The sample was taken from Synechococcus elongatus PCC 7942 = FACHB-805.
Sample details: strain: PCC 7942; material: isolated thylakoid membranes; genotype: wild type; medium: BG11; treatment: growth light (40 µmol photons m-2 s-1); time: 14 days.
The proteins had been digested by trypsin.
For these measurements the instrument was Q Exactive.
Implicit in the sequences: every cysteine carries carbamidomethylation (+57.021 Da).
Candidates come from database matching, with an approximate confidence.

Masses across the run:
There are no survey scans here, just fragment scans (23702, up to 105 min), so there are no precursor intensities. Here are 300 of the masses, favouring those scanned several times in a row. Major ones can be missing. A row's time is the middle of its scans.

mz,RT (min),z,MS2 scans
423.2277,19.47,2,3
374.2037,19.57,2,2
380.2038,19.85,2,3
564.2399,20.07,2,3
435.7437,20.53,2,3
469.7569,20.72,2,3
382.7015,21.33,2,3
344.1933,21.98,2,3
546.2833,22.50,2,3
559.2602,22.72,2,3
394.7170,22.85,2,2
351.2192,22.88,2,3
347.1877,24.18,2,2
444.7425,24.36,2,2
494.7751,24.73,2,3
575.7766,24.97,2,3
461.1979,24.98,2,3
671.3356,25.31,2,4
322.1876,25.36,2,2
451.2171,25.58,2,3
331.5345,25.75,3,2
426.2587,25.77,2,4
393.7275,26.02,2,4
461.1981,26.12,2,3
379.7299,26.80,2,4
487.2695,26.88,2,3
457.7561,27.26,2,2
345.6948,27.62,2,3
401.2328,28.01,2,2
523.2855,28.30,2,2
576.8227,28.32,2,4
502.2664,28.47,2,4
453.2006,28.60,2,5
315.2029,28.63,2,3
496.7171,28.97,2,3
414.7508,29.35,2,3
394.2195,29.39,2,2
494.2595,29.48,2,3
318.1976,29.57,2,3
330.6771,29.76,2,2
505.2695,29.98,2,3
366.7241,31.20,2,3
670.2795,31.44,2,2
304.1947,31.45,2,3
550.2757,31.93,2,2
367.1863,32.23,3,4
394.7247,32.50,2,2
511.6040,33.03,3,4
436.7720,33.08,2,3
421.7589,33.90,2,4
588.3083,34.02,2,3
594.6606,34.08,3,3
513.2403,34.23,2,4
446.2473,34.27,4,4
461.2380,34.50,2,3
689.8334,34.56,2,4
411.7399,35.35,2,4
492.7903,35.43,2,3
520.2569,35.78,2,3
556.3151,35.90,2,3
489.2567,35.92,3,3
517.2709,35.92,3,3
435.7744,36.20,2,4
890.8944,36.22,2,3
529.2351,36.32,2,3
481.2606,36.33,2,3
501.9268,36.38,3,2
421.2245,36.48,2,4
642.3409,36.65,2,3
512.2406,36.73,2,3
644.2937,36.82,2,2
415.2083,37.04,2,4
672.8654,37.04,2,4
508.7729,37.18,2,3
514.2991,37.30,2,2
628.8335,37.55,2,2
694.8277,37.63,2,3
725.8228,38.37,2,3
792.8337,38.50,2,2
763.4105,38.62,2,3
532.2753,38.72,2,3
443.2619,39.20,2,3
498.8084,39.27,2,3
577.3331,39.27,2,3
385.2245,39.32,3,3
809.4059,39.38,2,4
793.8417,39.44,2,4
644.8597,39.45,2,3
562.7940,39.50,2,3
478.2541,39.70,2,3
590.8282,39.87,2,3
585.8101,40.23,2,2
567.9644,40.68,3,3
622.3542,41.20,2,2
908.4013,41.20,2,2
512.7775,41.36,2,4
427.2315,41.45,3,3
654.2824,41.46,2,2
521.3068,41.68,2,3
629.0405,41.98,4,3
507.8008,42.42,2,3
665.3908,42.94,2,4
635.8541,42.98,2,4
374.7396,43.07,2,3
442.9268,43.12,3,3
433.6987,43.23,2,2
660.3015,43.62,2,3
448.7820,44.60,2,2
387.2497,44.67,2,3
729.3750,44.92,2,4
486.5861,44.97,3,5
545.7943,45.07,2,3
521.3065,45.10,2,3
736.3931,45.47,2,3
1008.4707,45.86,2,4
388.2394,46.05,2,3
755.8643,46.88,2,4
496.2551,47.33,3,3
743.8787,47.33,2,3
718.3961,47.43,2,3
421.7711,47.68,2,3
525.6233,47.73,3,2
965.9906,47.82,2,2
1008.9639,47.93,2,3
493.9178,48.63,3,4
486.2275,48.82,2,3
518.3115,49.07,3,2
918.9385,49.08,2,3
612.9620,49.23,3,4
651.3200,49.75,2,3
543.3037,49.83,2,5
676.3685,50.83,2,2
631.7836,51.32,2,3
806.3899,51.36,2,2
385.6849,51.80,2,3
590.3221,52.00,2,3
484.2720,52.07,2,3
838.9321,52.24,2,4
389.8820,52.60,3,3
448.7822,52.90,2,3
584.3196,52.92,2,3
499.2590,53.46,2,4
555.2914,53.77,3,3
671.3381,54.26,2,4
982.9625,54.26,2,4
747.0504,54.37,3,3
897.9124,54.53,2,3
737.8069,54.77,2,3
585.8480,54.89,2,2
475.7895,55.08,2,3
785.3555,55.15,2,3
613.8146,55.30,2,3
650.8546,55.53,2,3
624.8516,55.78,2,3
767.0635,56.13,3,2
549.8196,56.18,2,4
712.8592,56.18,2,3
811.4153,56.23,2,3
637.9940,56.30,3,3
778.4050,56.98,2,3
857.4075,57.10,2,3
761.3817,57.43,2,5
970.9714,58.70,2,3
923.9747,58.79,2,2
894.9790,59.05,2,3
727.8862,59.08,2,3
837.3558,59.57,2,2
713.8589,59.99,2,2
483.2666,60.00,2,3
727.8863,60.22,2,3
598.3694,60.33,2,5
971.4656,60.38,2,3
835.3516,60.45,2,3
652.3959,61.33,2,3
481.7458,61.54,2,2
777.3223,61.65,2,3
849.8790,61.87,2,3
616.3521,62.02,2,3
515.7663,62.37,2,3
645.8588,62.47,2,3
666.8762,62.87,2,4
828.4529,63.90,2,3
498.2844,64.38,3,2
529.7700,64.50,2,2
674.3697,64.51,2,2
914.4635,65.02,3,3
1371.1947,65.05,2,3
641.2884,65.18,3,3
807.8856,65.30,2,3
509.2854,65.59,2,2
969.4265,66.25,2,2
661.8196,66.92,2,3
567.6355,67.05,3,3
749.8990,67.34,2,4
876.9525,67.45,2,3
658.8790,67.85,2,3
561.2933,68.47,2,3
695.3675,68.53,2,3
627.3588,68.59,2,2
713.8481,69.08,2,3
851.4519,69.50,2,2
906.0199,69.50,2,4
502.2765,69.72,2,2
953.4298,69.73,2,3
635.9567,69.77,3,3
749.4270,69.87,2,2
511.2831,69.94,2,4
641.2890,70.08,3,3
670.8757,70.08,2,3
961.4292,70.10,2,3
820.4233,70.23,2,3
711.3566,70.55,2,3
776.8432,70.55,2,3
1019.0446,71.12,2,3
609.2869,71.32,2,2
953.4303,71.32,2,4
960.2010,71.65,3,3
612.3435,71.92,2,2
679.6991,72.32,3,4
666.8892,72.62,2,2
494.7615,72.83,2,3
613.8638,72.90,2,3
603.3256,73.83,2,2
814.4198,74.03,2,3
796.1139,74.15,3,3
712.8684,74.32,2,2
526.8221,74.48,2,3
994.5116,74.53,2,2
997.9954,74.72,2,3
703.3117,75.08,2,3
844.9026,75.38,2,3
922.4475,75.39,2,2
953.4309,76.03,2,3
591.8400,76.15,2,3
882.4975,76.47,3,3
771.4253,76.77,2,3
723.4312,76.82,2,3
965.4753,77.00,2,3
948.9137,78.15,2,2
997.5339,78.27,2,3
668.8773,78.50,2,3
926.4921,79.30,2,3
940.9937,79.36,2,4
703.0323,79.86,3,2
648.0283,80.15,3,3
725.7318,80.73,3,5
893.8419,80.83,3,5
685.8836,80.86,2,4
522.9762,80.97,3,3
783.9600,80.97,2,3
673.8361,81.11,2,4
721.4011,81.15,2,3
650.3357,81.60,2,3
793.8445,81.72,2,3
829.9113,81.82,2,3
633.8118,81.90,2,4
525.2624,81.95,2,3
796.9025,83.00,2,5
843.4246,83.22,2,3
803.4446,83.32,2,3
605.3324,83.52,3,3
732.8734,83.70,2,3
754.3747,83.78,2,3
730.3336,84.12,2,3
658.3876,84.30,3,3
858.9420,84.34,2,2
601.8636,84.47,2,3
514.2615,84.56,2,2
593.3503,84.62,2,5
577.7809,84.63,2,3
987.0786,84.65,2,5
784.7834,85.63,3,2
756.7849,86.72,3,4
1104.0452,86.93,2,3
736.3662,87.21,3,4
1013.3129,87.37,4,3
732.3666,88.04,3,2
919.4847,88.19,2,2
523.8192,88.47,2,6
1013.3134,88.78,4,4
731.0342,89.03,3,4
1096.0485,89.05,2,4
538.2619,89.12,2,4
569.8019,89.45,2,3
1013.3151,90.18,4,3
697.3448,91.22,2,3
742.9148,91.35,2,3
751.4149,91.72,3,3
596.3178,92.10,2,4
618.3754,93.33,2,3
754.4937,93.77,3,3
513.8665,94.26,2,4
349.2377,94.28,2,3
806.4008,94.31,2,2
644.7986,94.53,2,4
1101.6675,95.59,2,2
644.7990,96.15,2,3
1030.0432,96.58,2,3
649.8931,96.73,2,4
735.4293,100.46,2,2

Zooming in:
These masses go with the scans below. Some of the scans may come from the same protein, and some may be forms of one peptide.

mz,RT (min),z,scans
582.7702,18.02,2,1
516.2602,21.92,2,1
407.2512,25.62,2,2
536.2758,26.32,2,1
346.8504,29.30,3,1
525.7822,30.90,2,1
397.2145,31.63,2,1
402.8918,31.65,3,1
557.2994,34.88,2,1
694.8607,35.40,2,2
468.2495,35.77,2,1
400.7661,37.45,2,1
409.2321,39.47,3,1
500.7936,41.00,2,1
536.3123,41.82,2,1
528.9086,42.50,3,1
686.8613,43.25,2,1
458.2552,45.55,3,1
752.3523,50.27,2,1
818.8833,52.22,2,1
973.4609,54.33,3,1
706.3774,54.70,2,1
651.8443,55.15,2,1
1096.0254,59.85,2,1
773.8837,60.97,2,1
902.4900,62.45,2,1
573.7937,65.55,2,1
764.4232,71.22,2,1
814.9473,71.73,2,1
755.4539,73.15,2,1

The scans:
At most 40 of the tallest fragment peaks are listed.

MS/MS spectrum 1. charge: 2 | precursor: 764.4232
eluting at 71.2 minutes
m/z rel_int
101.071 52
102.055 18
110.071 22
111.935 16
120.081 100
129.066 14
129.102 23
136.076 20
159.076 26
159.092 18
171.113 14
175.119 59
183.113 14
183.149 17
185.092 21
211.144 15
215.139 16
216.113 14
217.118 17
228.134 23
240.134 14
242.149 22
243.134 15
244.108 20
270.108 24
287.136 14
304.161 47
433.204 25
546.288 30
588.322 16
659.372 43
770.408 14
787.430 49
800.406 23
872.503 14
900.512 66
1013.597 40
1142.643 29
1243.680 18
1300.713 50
Peptide call: GAVGTELLQILEER
Estimated confidence: 99%
Fragment annotation: {"900.512": "y7", "175.119": "y1", "101.071": "a2", "1300.713": "y11", "787.430": "y6", "304.161": "y2", "659.372": "y5", "1013.597": "y8", "546.288": "y4", "1142.643": "y9", "159.076": "int GT", "433.204": "y3", "228.134": "b3", "242.149": "int LQ", "102.055": "imm(E)", "1243.680": "y10", "215.139": "int EL-CO", "243.134": "int EL", "287.136": "y2-NH3", "770.408": "y6-NH3", "171.113": "int AV", "129.066": "b2"}

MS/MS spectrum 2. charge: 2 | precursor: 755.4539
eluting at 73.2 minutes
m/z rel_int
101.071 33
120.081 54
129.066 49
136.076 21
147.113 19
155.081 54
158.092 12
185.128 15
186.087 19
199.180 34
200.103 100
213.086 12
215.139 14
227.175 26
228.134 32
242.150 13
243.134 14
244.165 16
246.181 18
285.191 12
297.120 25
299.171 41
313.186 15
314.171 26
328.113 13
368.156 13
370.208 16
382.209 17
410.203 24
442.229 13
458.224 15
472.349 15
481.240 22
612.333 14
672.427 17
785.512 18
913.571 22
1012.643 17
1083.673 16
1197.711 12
Peptide call: GAALNAVQIAELLVK
Estimated confidence: 99%
Fragment annotation: {"200.103": "b3", "129.066": "b2", "299.171": "int ALN", "199.180": "int LL-CO", "101.071": "a2", "228.134": "int LN", "227.175": "int LL", "314.171": "int IAE", "410.203": "b5-NH3", "913.571": "y8", "481.240": "b6-NH3", "186.087": "int NA", "147.113": "y1", "246.181": "y2", "785.512": "y7", "1012.643": "y9", "672.427": "y6", "370.208": "int AALN", "1083.673": "y10", "472.349": "y4", "185.128": "int AL", "313.186": "b4", "243.134": "int EL", "215.139": "int EL-CO", "442.229": "int QIAE", "242.150": "int QI", "1197.711": "y11", "285.191": "a4", "158.092": "int NA-CO"}

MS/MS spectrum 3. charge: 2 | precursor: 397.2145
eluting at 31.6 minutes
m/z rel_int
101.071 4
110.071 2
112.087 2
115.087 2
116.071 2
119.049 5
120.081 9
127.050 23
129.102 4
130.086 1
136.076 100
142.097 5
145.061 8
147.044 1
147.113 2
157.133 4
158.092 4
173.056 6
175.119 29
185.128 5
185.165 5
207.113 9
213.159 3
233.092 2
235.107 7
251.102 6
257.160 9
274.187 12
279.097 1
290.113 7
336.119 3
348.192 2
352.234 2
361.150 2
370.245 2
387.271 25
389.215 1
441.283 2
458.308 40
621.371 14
Peptide call: GDYALVR
Estimated confidence: 99%
Fragment annotation: {"136.076": "imm(Y)", "458.308": "y4", "175.119": "y1", "387.271": "y3", "621.371": "y5", "274.187": "y2", "257.160": "y2-NH3", "207.113": "int YA-CO", "145.061": "a2", "235.107": "int YA", "251.102": "int DY-CO", "173.056": "b2", "185.128": "int AL", "185.165": "int LV-CO", "158.092": "y1-NH3", "157.133": "int AL-CO", "336.119": "b3", "213.159": "int LV", "370.245": "y3-NH3", "348.192": "int YAL", "112.087": "imm(R-NH3)", "441.283": "y4-NH3", "279.097": "int DY"}

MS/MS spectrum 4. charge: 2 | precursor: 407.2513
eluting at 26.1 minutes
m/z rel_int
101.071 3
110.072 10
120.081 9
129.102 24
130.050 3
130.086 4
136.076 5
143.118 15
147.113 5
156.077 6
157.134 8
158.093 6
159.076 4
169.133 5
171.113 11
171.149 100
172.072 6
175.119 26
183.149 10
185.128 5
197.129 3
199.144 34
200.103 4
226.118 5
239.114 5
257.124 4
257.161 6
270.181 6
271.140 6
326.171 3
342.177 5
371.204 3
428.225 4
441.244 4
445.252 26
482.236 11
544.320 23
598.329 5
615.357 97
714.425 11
Peptide call: VVAVGNVR
Estimated confidence: 99%
Fragment annotation: {"171.149": "a2", "615.357": "y6", "199.144": "b2", "175.119": "y1", "445.252": "y4", "544.320": "y5", "143.118": "int VA-CO", "171.113": "int VA", "714.425": "y7", "257.161": "y2-NH3", "271.140": "int VGN", "172.072": "int GN", "270.181": "b3", "158.093": "y1-NH3", "342.177": "int AVGN", "598.329": "y6-NH3", "428.225": "y4-NH3", "371.204": "y3-NH3"}

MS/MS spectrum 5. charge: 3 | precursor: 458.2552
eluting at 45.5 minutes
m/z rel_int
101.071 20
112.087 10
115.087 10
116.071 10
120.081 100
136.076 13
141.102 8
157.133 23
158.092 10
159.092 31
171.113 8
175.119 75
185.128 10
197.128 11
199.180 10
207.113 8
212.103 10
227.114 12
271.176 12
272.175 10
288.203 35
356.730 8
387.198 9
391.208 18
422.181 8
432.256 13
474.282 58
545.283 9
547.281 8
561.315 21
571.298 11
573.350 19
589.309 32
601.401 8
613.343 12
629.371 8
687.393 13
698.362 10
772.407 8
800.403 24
Peptide call: FSRPTPNVWLR
Estimated confidence: 99%
Fragment annotation: {"120.081": "imm(F)", "175.119": "y1", "474.282": "y3", "288.203": "y2", "589.309": "b5", "159.092": "imm(W)", "800.403": "b7", "561.315": "y9-NH3++", "573.350": "y4", "391.208": "b3", "687.393": "y5", "271.176": "y2-NH3", "613.343": "y10++", "571.298": "b5-H2O", "212.103": "int PN", "158.092": "y1-NH3", "112.087": "imm(R-NH3)", "207.113": "a2", "772.407": "a7"}

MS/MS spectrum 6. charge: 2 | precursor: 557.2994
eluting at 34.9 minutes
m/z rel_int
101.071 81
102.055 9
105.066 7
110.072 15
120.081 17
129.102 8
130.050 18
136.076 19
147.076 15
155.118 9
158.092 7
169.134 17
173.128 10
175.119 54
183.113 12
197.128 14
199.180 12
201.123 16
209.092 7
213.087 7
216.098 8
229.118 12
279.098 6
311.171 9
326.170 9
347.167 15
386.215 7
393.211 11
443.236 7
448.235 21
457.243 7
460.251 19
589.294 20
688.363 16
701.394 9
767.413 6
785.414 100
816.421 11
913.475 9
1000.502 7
Peptide call: LSQPVELGDR
Estimated confidence: 99%
Fragment annotation: {"785.414": "y7", "101.071": "imm(Q)", "175.119": "y1", "448.235": "y8-H2O++", "589.294": "y5", "460.251": "y4", "169.134": "int PV-CO", "201.123": "b2", "688.363": "y6", "347.167": "y3", "197.128": "int PV", "183.113": "b2-H2O", "229.118": "int VE", "393.211": "y7++", "173.128": "a2", "311.171": "b3-H2O", "913.475": "y8", "326.170": "int PVE", "102.055": "imm(E)", "216.098": "int SQ", "457.243": "y8++", "158.092": "y1-NH3", "1000.502": "y9"}

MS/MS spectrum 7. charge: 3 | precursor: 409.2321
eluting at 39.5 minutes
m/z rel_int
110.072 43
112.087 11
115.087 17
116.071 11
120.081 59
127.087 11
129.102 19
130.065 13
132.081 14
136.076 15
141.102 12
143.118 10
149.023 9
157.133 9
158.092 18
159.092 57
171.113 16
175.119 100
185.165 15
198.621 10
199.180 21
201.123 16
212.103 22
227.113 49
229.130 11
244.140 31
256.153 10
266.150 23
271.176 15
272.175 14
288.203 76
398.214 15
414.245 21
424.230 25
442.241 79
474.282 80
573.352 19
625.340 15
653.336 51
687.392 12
Against scan 5, the neutral mass is about 147.07 Da lighter. Shared peaks include scan 5's y1, y2, y3, y4 and y5. Moved by the same mass: scan 5's b3 to 244.140 (b2 here), b5 to 442.241 (b4 here), b7 to 653.336 (b6 here).
Peptide call: SRPTPNVWLR
Estimated confidence: 99%
Fragment annotation: {"175.119": "y1", "474.282": "y3", "442.241": "b4", "288.203": "y2", "159.092": "imm(W)", "653.336": "b6", "227.113": "b2-NH3", "244.140": "b2", "424.230": "b4-H2O", "212.103": "int PN", "414.245": "a4", "573.352": "y4", "158.092": "y1-NH3", "271.176": "y2-NH3", "625.340": "a6", "687.392": "y5", "229.130": "y3-NH3++", "112.087": "imm(R-NH3)"}

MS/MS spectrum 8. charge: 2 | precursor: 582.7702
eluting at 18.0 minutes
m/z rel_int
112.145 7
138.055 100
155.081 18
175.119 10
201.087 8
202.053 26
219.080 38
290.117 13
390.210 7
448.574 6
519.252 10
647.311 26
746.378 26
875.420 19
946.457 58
Peptide call: AM(ox)AEVQEQSR
Estimated confidence: 99%
Fragment annotation: {"946.457": "y8", "219.080": "b2", "647.311": "y5", "746.378": "y6", "875.420": "y7", "155.081": "b2-CH4SO", "290.117": "b3", "519.252": "y4", "175.119": "y1", "201.087": "int AE", "390.210": "y3"}

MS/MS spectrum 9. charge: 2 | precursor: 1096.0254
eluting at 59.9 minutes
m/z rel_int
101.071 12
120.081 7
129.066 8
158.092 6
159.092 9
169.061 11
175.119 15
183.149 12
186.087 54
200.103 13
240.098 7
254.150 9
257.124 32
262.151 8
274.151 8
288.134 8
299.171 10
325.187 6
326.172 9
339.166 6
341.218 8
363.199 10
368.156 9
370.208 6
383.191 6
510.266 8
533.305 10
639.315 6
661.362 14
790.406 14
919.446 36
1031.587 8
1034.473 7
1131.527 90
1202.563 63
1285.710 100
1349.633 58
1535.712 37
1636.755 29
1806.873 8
Peptide call: GQAQGLTWFAPDEEQGLTSR
Estimated confidence: 99%
Fragment annotation: {"1131.527": "y10", "1202.563": "y11", "1349.633": "y12", "186.087": "b2", "1535.712": "y13", "919.446": "y8", "257.124": "b3", "1636.755": "y14", "175.119": "y1", "661.362": "y6", "790.406": "y7", "200.103": "int QA", "101.071": "imm(Q)", "169.061": "b2-NH3", "363.199": "y3", "299.171": "int QGL", "533.305": "y5", "368.156": "b4-NH3", "159.092": "imm(W)", "262.151": "y2", "1806.873": "y16", "288.134": "int TW", "1034.473": "y9", "240.098": "b3-NH3", "120.081": "imm(F)", "639.315": "b7-NH3", "370.208": "int AQGL", "158.092": "a2"}

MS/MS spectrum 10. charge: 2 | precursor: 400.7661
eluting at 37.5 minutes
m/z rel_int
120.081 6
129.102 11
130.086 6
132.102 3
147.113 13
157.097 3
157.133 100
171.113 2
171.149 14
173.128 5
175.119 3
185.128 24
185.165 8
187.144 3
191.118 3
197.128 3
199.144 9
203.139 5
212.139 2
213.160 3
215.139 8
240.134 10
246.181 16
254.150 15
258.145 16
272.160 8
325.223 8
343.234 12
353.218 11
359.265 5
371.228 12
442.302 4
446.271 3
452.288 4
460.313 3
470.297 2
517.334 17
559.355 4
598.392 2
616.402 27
Peptide call: AIVGTLVK
Estimated confidence: 99%
Fragment annotation: {"157.133": "a2", "616.402": "y6", "185.128": "b2", "517.334": "y5", "246.181": "y2", "258.145": "int VGT", "254.150": "int GTL-H2O", "147.113": "y1", "371.228": "int IVGT", "129.102": "y1-H2O", "240.134": "int VGT-H2O", "272.160": "int GTL", "215.139": "int TL", "185.165": "int IV-CO", "130.086": "y1-NH3", "359.265": "y3", "442.302": "y4-H2O", "197.128": "int TL-H2O", "157.097": "int VG", "187.144": "int TL-CO", "460.313": "y4", "213.160": "int IV", "598.392": "y6-H2O"}

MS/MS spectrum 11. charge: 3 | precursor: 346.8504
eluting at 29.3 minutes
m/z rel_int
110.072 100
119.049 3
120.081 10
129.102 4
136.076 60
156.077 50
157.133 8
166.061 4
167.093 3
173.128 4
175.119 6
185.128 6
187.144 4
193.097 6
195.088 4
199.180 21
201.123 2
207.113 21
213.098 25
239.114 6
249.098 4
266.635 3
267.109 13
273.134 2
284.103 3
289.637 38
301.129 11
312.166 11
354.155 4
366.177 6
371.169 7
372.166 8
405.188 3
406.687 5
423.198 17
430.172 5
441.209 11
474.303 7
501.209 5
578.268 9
Peptide call: LIAYHEVGH
Estimated confidence: 99%
Fragment annotation: {"110.072": "imm(H)", "136.076": "imm(Y)", "156.077": "y1", "289.637": "y5++", "213.098": "y2", "199.180": "a2", "423.198": "y4-H2O", "267.109": "int HE", "441.209": "y4", "312.166": "y3", "301.129": "int YH", "578.268": "y5", "372.166": "int AYH", "157.133": "int IA-CO", "371.169": "y6++", "366.177": "int HEV", "239.114": "int HE-CO", "185.128": "int IA", "501.209": "int AYHE", "430.172": "int YHE", "406.687": "y7++", "195.088": "y2-H2O", "249.098": "int HE-H2O", "273.134": "int YH-CO"}

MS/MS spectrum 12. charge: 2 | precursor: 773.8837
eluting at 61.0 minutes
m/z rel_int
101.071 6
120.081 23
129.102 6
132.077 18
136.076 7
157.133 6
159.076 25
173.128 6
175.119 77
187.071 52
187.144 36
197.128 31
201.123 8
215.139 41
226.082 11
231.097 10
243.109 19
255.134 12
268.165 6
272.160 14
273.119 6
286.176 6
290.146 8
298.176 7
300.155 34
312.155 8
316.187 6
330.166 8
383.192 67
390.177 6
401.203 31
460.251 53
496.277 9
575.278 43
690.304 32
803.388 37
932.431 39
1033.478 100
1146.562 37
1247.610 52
Peptide call: DAITLTEIDDAVDR
Estimated confidence: 99%
Fragment annotation: {"1033.478": "y9", "175.119": "y1", "383.192": "b4-H2O", "460.251": "y4", "187.071": "b2", "1247.610": "y11", "575.278": "y5", "215.139": "int IT", "932.431": "y8", "803.388": "y7", "1146.562": "y10", "187.144": "int IT-CO", "300.155": "b3", "690.304": "y6", "401.203": "b4", "197.128": "int IT-H2O", "159.076": "a2", "272.160": "a3", "231.097": "int TE", "496.277": "b5-H2O", "290.146": "y2", "298.176": "int TLT-H2O", "273.119": "y2-NH3", "286.176": "int AIT", "316.187": "int TLT", "268.165": "int AIT-H2O"}

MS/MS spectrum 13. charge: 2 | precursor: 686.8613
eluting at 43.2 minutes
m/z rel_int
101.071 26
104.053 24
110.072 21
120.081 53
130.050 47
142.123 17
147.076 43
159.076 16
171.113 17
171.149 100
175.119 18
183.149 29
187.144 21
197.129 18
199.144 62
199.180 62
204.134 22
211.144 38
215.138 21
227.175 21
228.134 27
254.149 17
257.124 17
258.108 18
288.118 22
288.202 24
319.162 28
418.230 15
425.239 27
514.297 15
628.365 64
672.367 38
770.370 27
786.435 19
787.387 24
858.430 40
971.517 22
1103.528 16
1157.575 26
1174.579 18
Peptide call: VVAGMEGTPLVDGK
Estimated confidence: 99%
Fragment annotation: {"171.149": "a2", "628.365": "y6", "199.144": "b2", "319.162": "y3", "228.134": "int VAG", "425.239": "int PLVD", "104.053": "imm(M)", "288.118": "int EGT", "204.134": "y2", "786.435": "y8", "1174.579": "y12", "418.230": "y4"}

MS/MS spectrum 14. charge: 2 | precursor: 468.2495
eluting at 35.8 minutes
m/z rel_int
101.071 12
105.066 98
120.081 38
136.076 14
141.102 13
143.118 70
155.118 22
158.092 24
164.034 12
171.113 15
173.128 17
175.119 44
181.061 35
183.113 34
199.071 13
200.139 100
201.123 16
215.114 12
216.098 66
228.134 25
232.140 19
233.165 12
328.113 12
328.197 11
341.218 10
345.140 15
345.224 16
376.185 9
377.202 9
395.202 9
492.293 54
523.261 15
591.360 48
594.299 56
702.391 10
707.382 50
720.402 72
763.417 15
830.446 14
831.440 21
Peptide call: SQEVFLGR
Estimated confidence: 99%
Fragment annotation: {"720.402": "y6", "143.118": "int LG-CO", "216.098": "b2", "492.293": "y4", "591.360": "y5", "175.119": "y1", "120.081": "imm(F)", "158.092": "y1-NH3", "831.440": "y7-NH3", "232.140": "y2", "345.224": "y3", "345.140": "b3", "171.113": "int LG", "830.446": "y7-H2O", "199.071": "b2-NH3", "215.114": "y2-NH3", "101.071": "imm(Q)", "328.113": "b3-NH3", "328.197": "y3-NH3", "702.391": "y6-H2O", "376.185": "int EVF"}

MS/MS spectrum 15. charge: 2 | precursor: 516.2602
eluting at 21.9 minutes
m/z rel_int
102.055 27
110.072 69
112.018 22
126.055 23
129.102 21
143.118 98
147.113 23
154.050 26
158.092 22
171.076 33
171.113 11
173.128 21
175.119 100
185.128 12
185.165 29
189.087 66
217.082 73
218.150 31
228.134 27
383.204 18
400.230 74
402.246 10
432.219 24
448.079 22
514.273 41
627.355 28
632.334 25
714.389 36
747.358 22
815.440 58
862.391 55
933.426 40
Peptide call: SETSLNPQR
Estimated confidence: 99%
Fragment annotation: {"175.119": "y1", "400.230": "y3", "217.082": "b2", "189.087": "a2", "815.440": "y7", "514.273": "y4", "714.389": "y6", "627.355": "y5", "228.134": "int LN", "102.055": "imm(E)", "158.092": "y1-NH3", "383.204": "y3-NH3"}

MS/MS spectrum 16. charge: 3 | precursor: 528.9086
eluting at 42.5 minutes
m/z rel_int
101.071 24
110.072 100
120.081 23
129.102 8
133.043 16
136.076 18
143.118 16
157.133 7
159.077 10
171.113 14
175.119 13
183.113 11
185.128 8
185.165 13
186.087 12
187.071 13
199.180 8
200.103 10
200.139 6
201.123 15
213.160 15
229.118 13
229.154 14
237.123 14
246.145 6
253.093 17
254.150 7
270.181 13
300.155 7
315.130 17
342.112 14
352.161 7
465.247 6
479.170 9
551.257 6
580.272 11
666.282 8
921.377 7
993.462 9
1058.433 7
Peptide call: IDAQVHDIVDHCY
Estimated confidence: 90%
Fragment annotation: {"110.072": "imm(H)", "101.071": "imm(Q)", "136.076": "imm(Y)", "315.130": "int DAQ", "133.043": "imm(C(cam))", "201.123": "a2", "342.112": "y2", "229.118": "b2", "479.170": "y3", "300.155": "b3", "921.377": "y7", "1058.433": "y8", "352.161": "int VHD", "465.247": "int VHDI"}

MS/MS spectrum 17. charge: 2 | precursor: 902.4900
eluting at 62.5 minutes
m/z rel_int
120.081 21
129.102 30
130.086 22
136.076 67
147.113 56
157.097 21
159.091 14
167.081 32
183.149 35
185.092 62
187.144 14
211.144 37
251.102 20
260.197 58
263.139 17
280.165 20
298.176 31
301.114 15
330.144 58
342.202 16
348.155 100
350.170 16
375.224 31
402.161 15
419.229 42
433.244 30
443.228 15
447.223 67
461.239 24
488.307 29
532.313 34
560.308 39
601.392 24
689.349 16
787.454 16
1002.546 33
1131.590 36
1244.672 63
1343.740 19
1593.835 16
Peptide call: IPSYVLETNGEILDIK
Estimated confidence: 99%
Fragment annotation: {"348.155": "int PSY", "136.076": "imm(Y)", "447.223": "int PSYV", "1244.672": "y11", "185.092": "int PS", "330.144": "int PSY-H2O", "260.197": "y2", "147.113": "y1", "560.308": "b5", "211.144": "b2", "1131.590": "y10", "183.149": "a2", "532.313": "a5", "1002.546": "y9", "167.081": "int PS-H2O", "375.224": "y3", "298.176": "b3", "433.244": "a4", "129.102": "y1-H2O", "488.307": "y4", "601.392": "y5", "461.239": "b4", "130.086": "y1-NH3", "157.097": "int PS-CO", "280.165": "b3-H2O", "251.102": "int SY", "1343.740": "y12", "263.139": "int YV", "787.454": "y7", "1593.835": "y14", "689.349": "int PSYVLE", "350.170": "int SYV", "342.202": "int VLE", "402.161": "int ETNG", "443.228": "b4-H2O", "301.114": "int NGE"}

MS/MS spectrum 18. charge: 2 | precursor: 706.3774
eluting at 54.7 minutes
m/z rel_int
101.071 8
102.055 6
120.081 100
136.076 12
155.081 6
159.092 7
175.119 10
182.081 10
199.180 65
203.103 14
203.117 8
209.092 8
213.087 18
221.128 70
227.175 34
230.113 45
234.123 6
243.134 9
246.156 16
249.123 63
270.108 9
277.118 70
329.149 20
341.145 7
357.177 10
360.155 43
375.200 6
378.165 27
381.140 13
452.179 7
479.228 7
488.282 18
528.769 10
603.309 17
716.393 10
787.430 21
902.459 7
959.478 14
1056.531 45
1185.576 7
Peptide call: LIEPGDALDLEAR
Estimated confidence: 99%
Fragment annotation: {"199.180": "a2", "1056.531": "y10", "227.175": "b2", "787.430": "y7", "488.282": "y4", "603.309": "y5", "246.156": "y2", "959.478": "y9", "528.769": "y10++", "716.393": "y6", "175.119": "y1", "357.177": "int GDAL", "270.108": "int PGD", "1185.576": "y11", "902.459": "y8", "341.145": "int PGDA", "102.055": "imm(E)", "375.200": "y3"}

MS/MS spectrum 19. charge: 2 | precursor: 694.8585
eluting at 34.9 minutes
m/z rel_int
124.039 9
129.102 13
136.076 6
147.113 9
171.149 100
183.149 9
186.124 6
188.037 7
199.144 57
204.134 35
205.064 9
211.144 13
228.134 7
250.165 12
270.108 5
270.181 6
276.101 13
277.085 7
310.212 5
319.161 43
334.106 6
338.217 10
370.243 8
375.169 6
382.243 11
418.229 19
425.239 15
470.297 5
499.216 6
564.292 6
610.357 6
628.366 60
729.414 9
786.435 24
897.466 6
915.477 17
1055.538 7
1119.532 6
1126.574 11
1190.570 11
Compared with scan 13, this peptide measures about 15.99 Da heavier. Recurring here: that scan's b2, y2, y3, y4, y6 and y8. Moved by the same mass: that scan's y12 to 1190.570.
Peptide call: VVAGM(ox)EGTPLVDGK
Estimated confidence: 99%
Fragment annotation: {"171.149": "a2", "628.366": "y6", "199.144": "b2", "319.161": "y3", "204.134": "y2", "786.435": "y8", "418.229": "y4", "915.477": "y9", "425.239": "int PLVD", "276.101": "int AGM(ox)", "211.144": "int PL", "129.102": "y1-H2O", "1126.574": "y12-CH4SO", "1190.570": "y12", "205.064": "int GM(ox)", "183.149": "int PL-CO", "147.113": "y1", "729.414": "y7", "228.134": "int VAG", "1055.538": "y11-CH4SO", "277.085": "int M(ox)E", "897.466": "y9-H2O", "334.106": "int GM(ox)E", "375.169": "int VAGM(ox)", "1119.532": "y11", "186.124": "y2-H2O", "270.181": "b3", "610.357": "y6-H2O", "310.212": "int PLV"}

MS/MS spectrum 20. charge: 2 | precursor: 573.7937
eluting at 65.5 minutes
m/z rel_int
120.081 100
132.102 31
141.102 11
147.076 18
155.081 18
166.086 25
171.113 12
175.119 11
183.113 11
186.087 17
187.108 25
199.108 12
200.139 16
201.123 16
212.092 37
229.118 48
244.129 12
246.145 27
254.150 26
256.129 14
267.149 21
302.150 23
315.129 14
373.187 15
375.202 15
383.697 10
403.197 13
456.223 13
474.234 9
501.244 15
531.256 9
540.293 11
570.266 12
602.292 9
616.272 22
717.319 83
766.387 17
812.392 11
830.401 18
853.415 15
Peptide call: TPGFAGADLANL
Estimated confidence: 99%
Fragment annotation: {"120.081": "imm(F)", "717.319": "b8", "229.118": "y2-NH3", "132.102": "y1", "246.145": "y2", "302.150": "int PGF", "155.081": "int PG", "830.401": "b9", "186.087": "int AN", "375.202": "a4", "501.244": "int PGFAGA", "373.187": "int PGFA", "315.129": "int AGAD", "256.129": "b3", "456.223": "b5-H2O", "403.197": "b4", "171.113": "a2", "199.108": "b2", "812.392": "b9-H2O", "602.292": "b7", "474.234": "b5", "531.256": "b6"}

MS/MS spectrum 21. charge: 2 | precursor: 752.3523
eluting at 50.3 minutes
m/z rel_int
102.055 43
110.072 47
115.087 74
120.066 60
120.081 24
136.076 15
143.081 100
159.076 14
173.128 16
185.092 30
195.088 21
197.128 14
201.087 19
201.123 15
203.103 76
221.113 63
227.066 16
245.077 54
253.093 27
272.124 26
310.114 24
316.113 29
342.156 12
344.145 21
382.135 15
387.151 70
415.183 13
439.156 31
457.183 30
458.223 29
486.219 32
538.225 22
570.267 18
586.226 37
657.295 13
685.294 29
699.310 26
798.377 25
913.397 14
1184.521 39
Peptide call: AAEDVIFGHDEVTT
Estimated confidence: 99%
Fragment annotation: {"143.081": "b2", "203.103": "y2-H2O", "115.087": "a2", "387.151": "b4", "221.113": "y2", "120.066": "y1", "245.077": "int ED", "110.072": "imm(H)", "102.055": "y1-H2O", "1184.521": "b11", "486.219": "b5", "439.156": "int GHDE", "457.183": "int FGHD", "316.113": "int AED", "458.223": "a5", "253.093": "int HD", "272.124": "b3", "310.114": "int GHD", "120.081": "imm(F)", "344.145": "int EDV", "195.088": "int GH", "201.087": "int AE", "173.128": "int VT-CO", "227.066": "int ED-H2O", "201.123": "int VT", "382.135": "int HDE", "415.183": "int AEDV", "342.156": "int FGH"}

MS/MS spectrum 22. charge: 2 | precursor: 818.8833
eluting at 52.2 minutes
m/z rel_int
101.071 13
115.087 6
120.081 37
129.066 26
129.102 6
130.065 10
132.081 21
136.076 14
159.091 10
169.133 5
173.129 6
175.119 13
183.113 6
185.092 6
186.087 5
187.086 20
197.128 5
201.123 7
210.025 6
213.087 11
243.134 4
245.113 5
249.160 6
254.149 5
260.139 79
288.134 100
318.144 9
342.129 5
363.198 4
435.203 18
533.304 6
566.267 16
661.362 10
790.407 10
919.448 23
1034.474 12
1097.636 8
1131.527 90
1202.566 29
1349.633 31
Relative to scan 9, this peptide measures about 554.28 Da lighter. The peaks in common include scan 9's y5, y6, y7, y8, y9, y10, y11 and y12.
Peptide call: TWFAPDEEQGLTSR
Estimated confidence: 99%
Fragment annotation: {"288.134": "b2", "1131.527": "y10", "260.139": "a2", "120.081": "imm(F)", "1349.633": "y12", "1202.566": "y11", "919.448": "y8", "435.203": "b3", "566.267": "y10++", "175.119": "y1", "101.071": "imm(Q)", "1034.474": "y9", "213.087": "int PD", "790.407": "y7", "159.091": "imm(W)", "661.362": "y6", "185.092": "int PD-CO", "533.304": "y5", "186.087": "int QG", "342.129": "int PDE", "363.198": "y3"}

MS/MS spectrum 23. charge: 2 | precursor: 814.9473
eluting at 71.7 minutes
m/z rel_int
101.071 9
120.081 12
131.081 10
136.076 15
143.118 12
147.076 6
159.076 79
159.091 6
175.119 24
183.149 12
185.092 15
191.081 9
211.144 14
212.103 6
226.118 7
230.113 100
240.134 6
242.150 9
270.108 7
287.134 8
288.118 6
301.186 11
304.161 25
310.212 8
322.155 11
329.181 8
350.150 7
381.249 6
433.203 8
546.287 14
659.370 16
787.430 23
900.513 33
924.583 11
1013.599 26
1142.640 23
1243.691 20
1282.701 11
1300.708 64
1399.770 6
Against scan 1, this peptide measures about 101.05 Da heavier. The peaks in common include scan 1's y4, y5, y6, y7, y8, y9, y10 and y11. Moved by the same mass: that scan's b2 to 230.113 (b3 here), b3 to 329.181 (b4 here).
Peptide call: TGAVGTELLQILEER
Estimated confidence: 99%
Fragment annotation: {"230.113": "b3", "159.076": "b2", "1300.708": "y11", "900.513": "y7", "1013.599": "y8", "304.161": "y2", "175.119": "y1", "1142.640": "y9", "787.430": "y6", "1243.691": "y10", "659.370": "y5", "546.287": "y4", "1282.701": "y11-H2O", "301.186": "a4", "131.081": "a2", "101.071": "imm(Q)", "242.150": "int LQ", "433.203": "y3", "287.134": "y2-NH3", "329.181": "b4", "270.108": "int GTE-H2O", "288.118": "int GTE", "1399.770": "y12", "212.103": "b3-H2O"}

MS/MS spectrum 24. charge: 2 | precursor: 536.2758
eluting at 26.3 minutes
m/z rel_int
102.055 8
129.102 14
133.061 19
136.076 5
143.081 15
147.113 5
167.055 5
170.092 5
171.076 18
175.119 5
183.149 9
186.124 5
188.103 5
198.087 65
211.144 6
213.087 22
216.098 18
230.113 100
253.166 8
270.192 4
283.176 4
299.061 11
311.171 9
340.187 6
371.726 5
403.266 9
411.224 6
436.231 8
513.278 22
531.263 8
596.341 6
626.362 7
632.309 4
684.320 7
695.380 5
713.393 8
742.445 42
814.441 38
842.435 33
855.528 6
Peptide call: IRQDLSEPN
Estimated confidence: 99%
Fragment annotation: {"230.113": "y2", "814.441": "a7", "842.435": "b7", "513.278": "b4", "213.087": "y2-NH3", "133.061": "y1", "102.055": "imm(E)", "713.393": "b6", "253.166": "b2-NH3", "626.362": "b5", "695.380": "b6-H2O", "270.192": "b2"}

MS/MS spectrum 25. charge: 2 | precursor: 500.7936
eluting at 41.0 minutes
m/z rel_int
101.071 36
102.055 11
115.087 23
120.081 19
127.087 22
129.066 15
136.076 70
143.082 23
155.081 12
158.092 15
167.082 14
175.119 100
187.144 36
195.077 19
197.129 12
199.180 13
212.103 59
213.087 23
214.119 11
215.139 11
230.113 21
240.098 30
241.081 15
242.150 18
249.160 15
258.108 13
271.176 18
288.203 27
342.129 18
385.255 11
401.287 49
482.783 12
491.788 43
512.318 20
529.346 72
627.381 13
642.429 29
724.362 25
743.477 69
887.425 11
Peptide call: QETLQLIR
Estimated confidence: 99%
Fragment annotation: {"175.119": "y1", "529.346": "y4", "743.477": "y6", "401.287": "y3", "491.788": "prec-H2O++", "187.144": "int TL-CO", "101.071": "a1", "240.098": "b2-H2O", "642.429": "y5", "288.203": "y2", "230.113": "a2", "512.318": "y4-NH3", "271.176": "y2-NH3", "242.150": "int LQ", "342.129": "b3-NH3", "158.092": "y1-NH3", "241.081": "b2-NH3", "258.108": "b2", "197.129": "int TL-H2O", "102.055": "imm(E)", "215.139": "int TL"}

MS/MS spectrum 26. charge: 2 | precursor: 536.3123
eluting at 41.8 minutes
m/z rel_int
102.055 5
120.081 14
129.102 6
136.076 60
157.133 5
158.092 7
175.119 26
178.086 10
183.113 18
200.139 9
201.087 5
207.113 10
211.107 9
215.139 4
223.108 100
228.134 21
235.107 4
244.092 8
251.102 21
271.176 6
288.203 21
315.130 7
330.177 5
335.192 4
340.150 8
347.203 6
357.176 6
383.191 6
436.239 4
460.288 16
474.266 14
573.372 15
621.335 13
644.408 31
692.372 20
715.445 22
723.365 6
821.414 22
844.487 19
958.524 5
Peptide call: LNEAAILTAR
Estimated confidence: 99%
Fragment annotation: {"644.408": "y6", "175.119": "y1", "715.445": "y7", "228.134": "b2", "844.487": "y8", "460.288": "y4", "573.372": "y5", "211.107": "b2-NH3", "200.139": "a2", "340.150": "b3-NH3", "315.130": "int NEA", "158.092": "y1-NH3", "357.176": "b3", "347.203": "y3", "958.524": "y9", "102.055": "imm(E)", "330.177": "y3-NH3"}

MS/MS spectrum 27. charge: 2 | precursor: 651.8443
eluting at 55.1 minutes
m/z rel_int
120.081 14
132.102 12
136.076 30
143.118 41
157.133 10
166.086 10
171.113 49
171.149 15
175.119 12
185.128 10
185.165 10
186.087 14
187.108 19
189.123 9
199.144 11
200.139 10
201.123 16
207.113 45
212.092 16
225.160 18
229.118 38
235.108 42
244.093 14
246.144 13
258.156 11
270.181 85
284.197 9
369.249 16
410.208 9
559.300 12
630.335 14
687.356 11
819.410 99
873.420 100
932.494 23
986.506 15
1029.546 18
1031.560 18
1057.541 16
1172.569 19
Against scan 20, the neutral mass is about 156.10 Da heavier. The peaks in common include that scan's y1 and y2. Shifted by that mass: that scan's b4 to 559.300 (b5 here), b5 to 630.335 (b6 here), b6 to 687.356 (b7 here), b8 to 873.420 (b9 here), b9 to 986.506 (b10 here).
Peptide call: RTPGFAGADLANL
Estimated confidence: 99%
Fragment annotation: {"873.420": "b9", "229.118": "y2-NH3", "1029.546": "a11", "1057.541": "b11", "986.506": "b10", "630.335": "b6", "244.093": "int GAD", "120.081": "imm(F)", "246.144": "y2", "132.102": "y1", "559.300": "b5", "687.356": "b7", "258.156": "b2"}

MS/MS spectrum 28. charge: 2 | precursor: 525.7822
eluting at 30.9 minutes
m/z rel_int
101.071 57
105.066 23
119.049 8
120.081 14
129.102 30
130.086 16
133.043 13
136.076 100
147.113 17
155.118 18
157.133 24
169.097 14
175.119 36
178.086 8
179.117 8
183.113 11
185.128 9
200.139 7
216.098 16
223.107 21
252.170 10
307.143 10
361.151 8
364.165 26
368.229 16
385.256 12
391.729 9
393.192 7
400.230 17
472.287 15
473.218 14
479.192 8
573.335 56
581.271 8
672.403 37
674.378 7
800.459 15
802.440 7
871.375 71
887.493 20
Peptide call: YSQVTSPIR
Estimated confidence: 99%
Fragment annotation: {"136.076": "imm(Y)", "101.071": "imm(Q)", "573.335": "y5", "672.403": "y6", "175.119": "y1", "223.107": "a2", "887.493": "y8", "368.229": "y3-NH3", "216.098": "int SQ", "800.459": "y7", "472.287": "y4", "385.256": "y3", "391.729": "y7-H2O++", "361.151": "b3-H2O"}

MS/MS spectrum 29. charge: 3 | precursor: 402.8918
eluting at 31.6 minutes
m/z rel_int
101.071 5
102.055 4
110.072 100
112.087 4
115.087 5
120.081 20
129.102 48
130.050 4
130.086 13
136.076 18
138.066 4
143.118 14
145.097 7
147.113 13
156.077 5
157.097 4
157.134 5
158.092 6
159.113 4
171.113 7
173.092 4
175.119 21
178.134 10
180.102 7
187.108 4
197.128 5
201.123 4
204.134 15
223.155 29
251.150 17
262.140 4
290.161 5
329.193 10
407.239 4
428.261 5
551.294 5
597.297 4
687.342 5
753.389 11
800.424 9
Peptide call: HLGVLDRPDGK
Estimated confidence: 95%
Fragment annotation: {"110.072": "imm(H)", "129.102": "y1-H2O", "223.155": "a2", "251.150": "b2", "204.134": "y2", "143.118": "int LG-CO", "147.113": "y1", "130.086": "y1-NH3", "800.424": "y7", "171.113": "int LG", "687.342": "y6", "290.161": "b3-H2O", "157.097": "int GV", "187.108": "y2-NH3", "407.239": "b4", "112.087": "imm(R-NH3)"}

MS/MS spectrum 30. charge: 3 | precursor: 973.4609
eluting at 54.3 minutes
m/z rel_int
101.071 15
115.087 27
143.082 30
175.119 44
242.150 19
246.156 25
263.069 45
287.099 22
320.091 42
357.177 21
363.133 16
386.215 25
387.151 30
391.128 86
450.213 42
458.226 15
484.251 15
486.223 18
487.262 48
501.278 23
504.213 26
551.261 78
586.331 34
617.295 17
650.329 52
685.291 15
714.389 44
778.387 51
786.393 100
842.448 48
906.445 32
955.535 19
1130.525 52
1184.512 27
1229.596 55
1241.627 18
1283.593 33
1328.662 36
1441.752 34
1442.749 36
Compared with scan 21, the neutral mass is about 1414.67 Da heavier. Shared peaks include scan 21's b2, b4, b5 and b11.
Peptide call: AAEDVIFGHDEVTTGAGNDLQQVTGM(ox)AR
Estimated confidence: 90%
Fragment annotation: {"551.261": "y5", "650.329": "y6", "778.387": "y7", "487.262": "y5-CH4SO", "842.448": "y8-CH4SO", "175.119": "y1", "714.389": "y7-CH4SO", "450.213": "y4", "586.331": "y6-CH4SO", "1283.593": "b12", "906.445": "y8", "143.082": "b2", "387.151": "b4", "115.087": "a2", "1184.512": "b11", "246.156": "y2", "386.215": "y4-CH4SO", "287.099": "int GND", "357.177": "int DLQ", "955.535": "y9-CH4SO", "1241.627": "y12-CH4SO", "486.223": "b5", "101.071": "imm(Q)", "458.226": "a5"}

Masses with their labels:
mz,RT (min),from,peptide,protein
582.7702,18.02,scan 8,AM(ox)AEVQEQSR,asd
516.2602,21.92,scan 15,SETSLNPQR,Exoribonuclease II (Q31P65)
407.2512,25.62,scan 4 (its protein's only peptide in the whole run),VVAVGNVR,Uncharacterized protein (Q31K73) (rests on one peptide)
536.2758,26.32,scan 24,IRQDLSEPN,asd
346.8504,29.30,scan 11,LIAYHEVGH,ftsH
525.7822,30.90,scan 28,YSQVTSPIR,Exoribonuclease II (Q31P65)
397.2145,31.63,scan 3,GDYALVR,ndhO
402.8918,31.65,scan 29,HLGVLDRPDGK,Exoribonuclease II (Q31P65)
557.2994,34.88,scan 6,LSQPVELGDR,Exoribonuclease II (Q31P65)
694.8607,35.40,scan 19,VVAGM(ox)EGTPLVDGK,ftsH
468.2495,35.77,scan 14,SQEVFLGR,ftsH
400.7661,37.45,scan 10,AIVGTLVK,ftsH
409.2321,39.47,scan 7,SRPTPNVWLR,ndhO
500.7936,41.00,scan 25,QETLQLIR,ftsH
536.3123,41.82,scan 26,LNEAAILTAR,ftsH
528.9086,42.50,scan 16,IDAQVHDIVDHCY,ftsH
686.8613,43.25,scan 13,VVAGMEGTPLVDGK,ftsH
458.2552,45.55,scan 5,FSRPTPNVWLR,ndhO
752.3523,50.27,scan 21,AAEDVIFGHDEVTT,ftsH
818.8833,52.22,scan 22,TWFAPDEEQGLTSR,ftsH
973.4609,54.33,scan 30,AAEDVIFGHDEVTTGAGNDLQQVTGM(ox)AR,ftsH
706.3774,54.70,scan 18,LIEPGDALDLEAR,Exoribonuclease II (Q31P65)
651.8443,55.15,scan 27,RTPGFAGADLANL,ftsH
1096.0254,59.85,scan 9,GQAQGLTWFAPDEEQGLTSR,ftsH
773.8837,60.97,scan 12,DAITLTEIDDAVDR,ftsH
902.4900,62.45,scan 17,IPSYVLETNGEILDIK,ndhO
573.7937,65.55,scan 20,TPGFAGADLANL,ftsH
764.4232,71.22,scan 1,GAVGTELLQILEER,asd
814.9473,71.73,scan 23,TGAVGTELLQILEER,asd
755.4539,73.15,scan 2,GAALNAVQIAELLVK,asd

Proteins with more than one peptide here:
- Scans 1, 2, 8, 23 and 24: 5 peptides of Aspartate-semialdehyde dehydrogenase (asd, Q31M41). These scans cover residues 22-36, 175-184, 307-315 and 329-343 of its 354 residues.
- Scans 3, 5, 7 and 17: 4 peptides of NAD(P)H-quinone oxidoreductase subunit O (ndhO, Q8GIT3). These scans cover residues 31-64 of its 72 residues.
- Scans 6, 15, 18, 28 and 29: 5 peptides of Exoribonuclease II (Synpcc7942_1124, Q31P65). These scans cover residues 16-26, 309-321, 514-522, 531-539 and 634-643 of its 670 residues.
- Scans 9, 10, 11, 12, 13, 14, 16, 19, 20, 21, 22, 25, 26, 27 and 30: 14 peptides of ATP-dependent zinc metalloprotease FtsH (ftsH, Q31PP7). These scans cover residues 374-396, 400-427, 431-447, 461-480, 495-522, 542-549 and 565-585 of its 630 residues.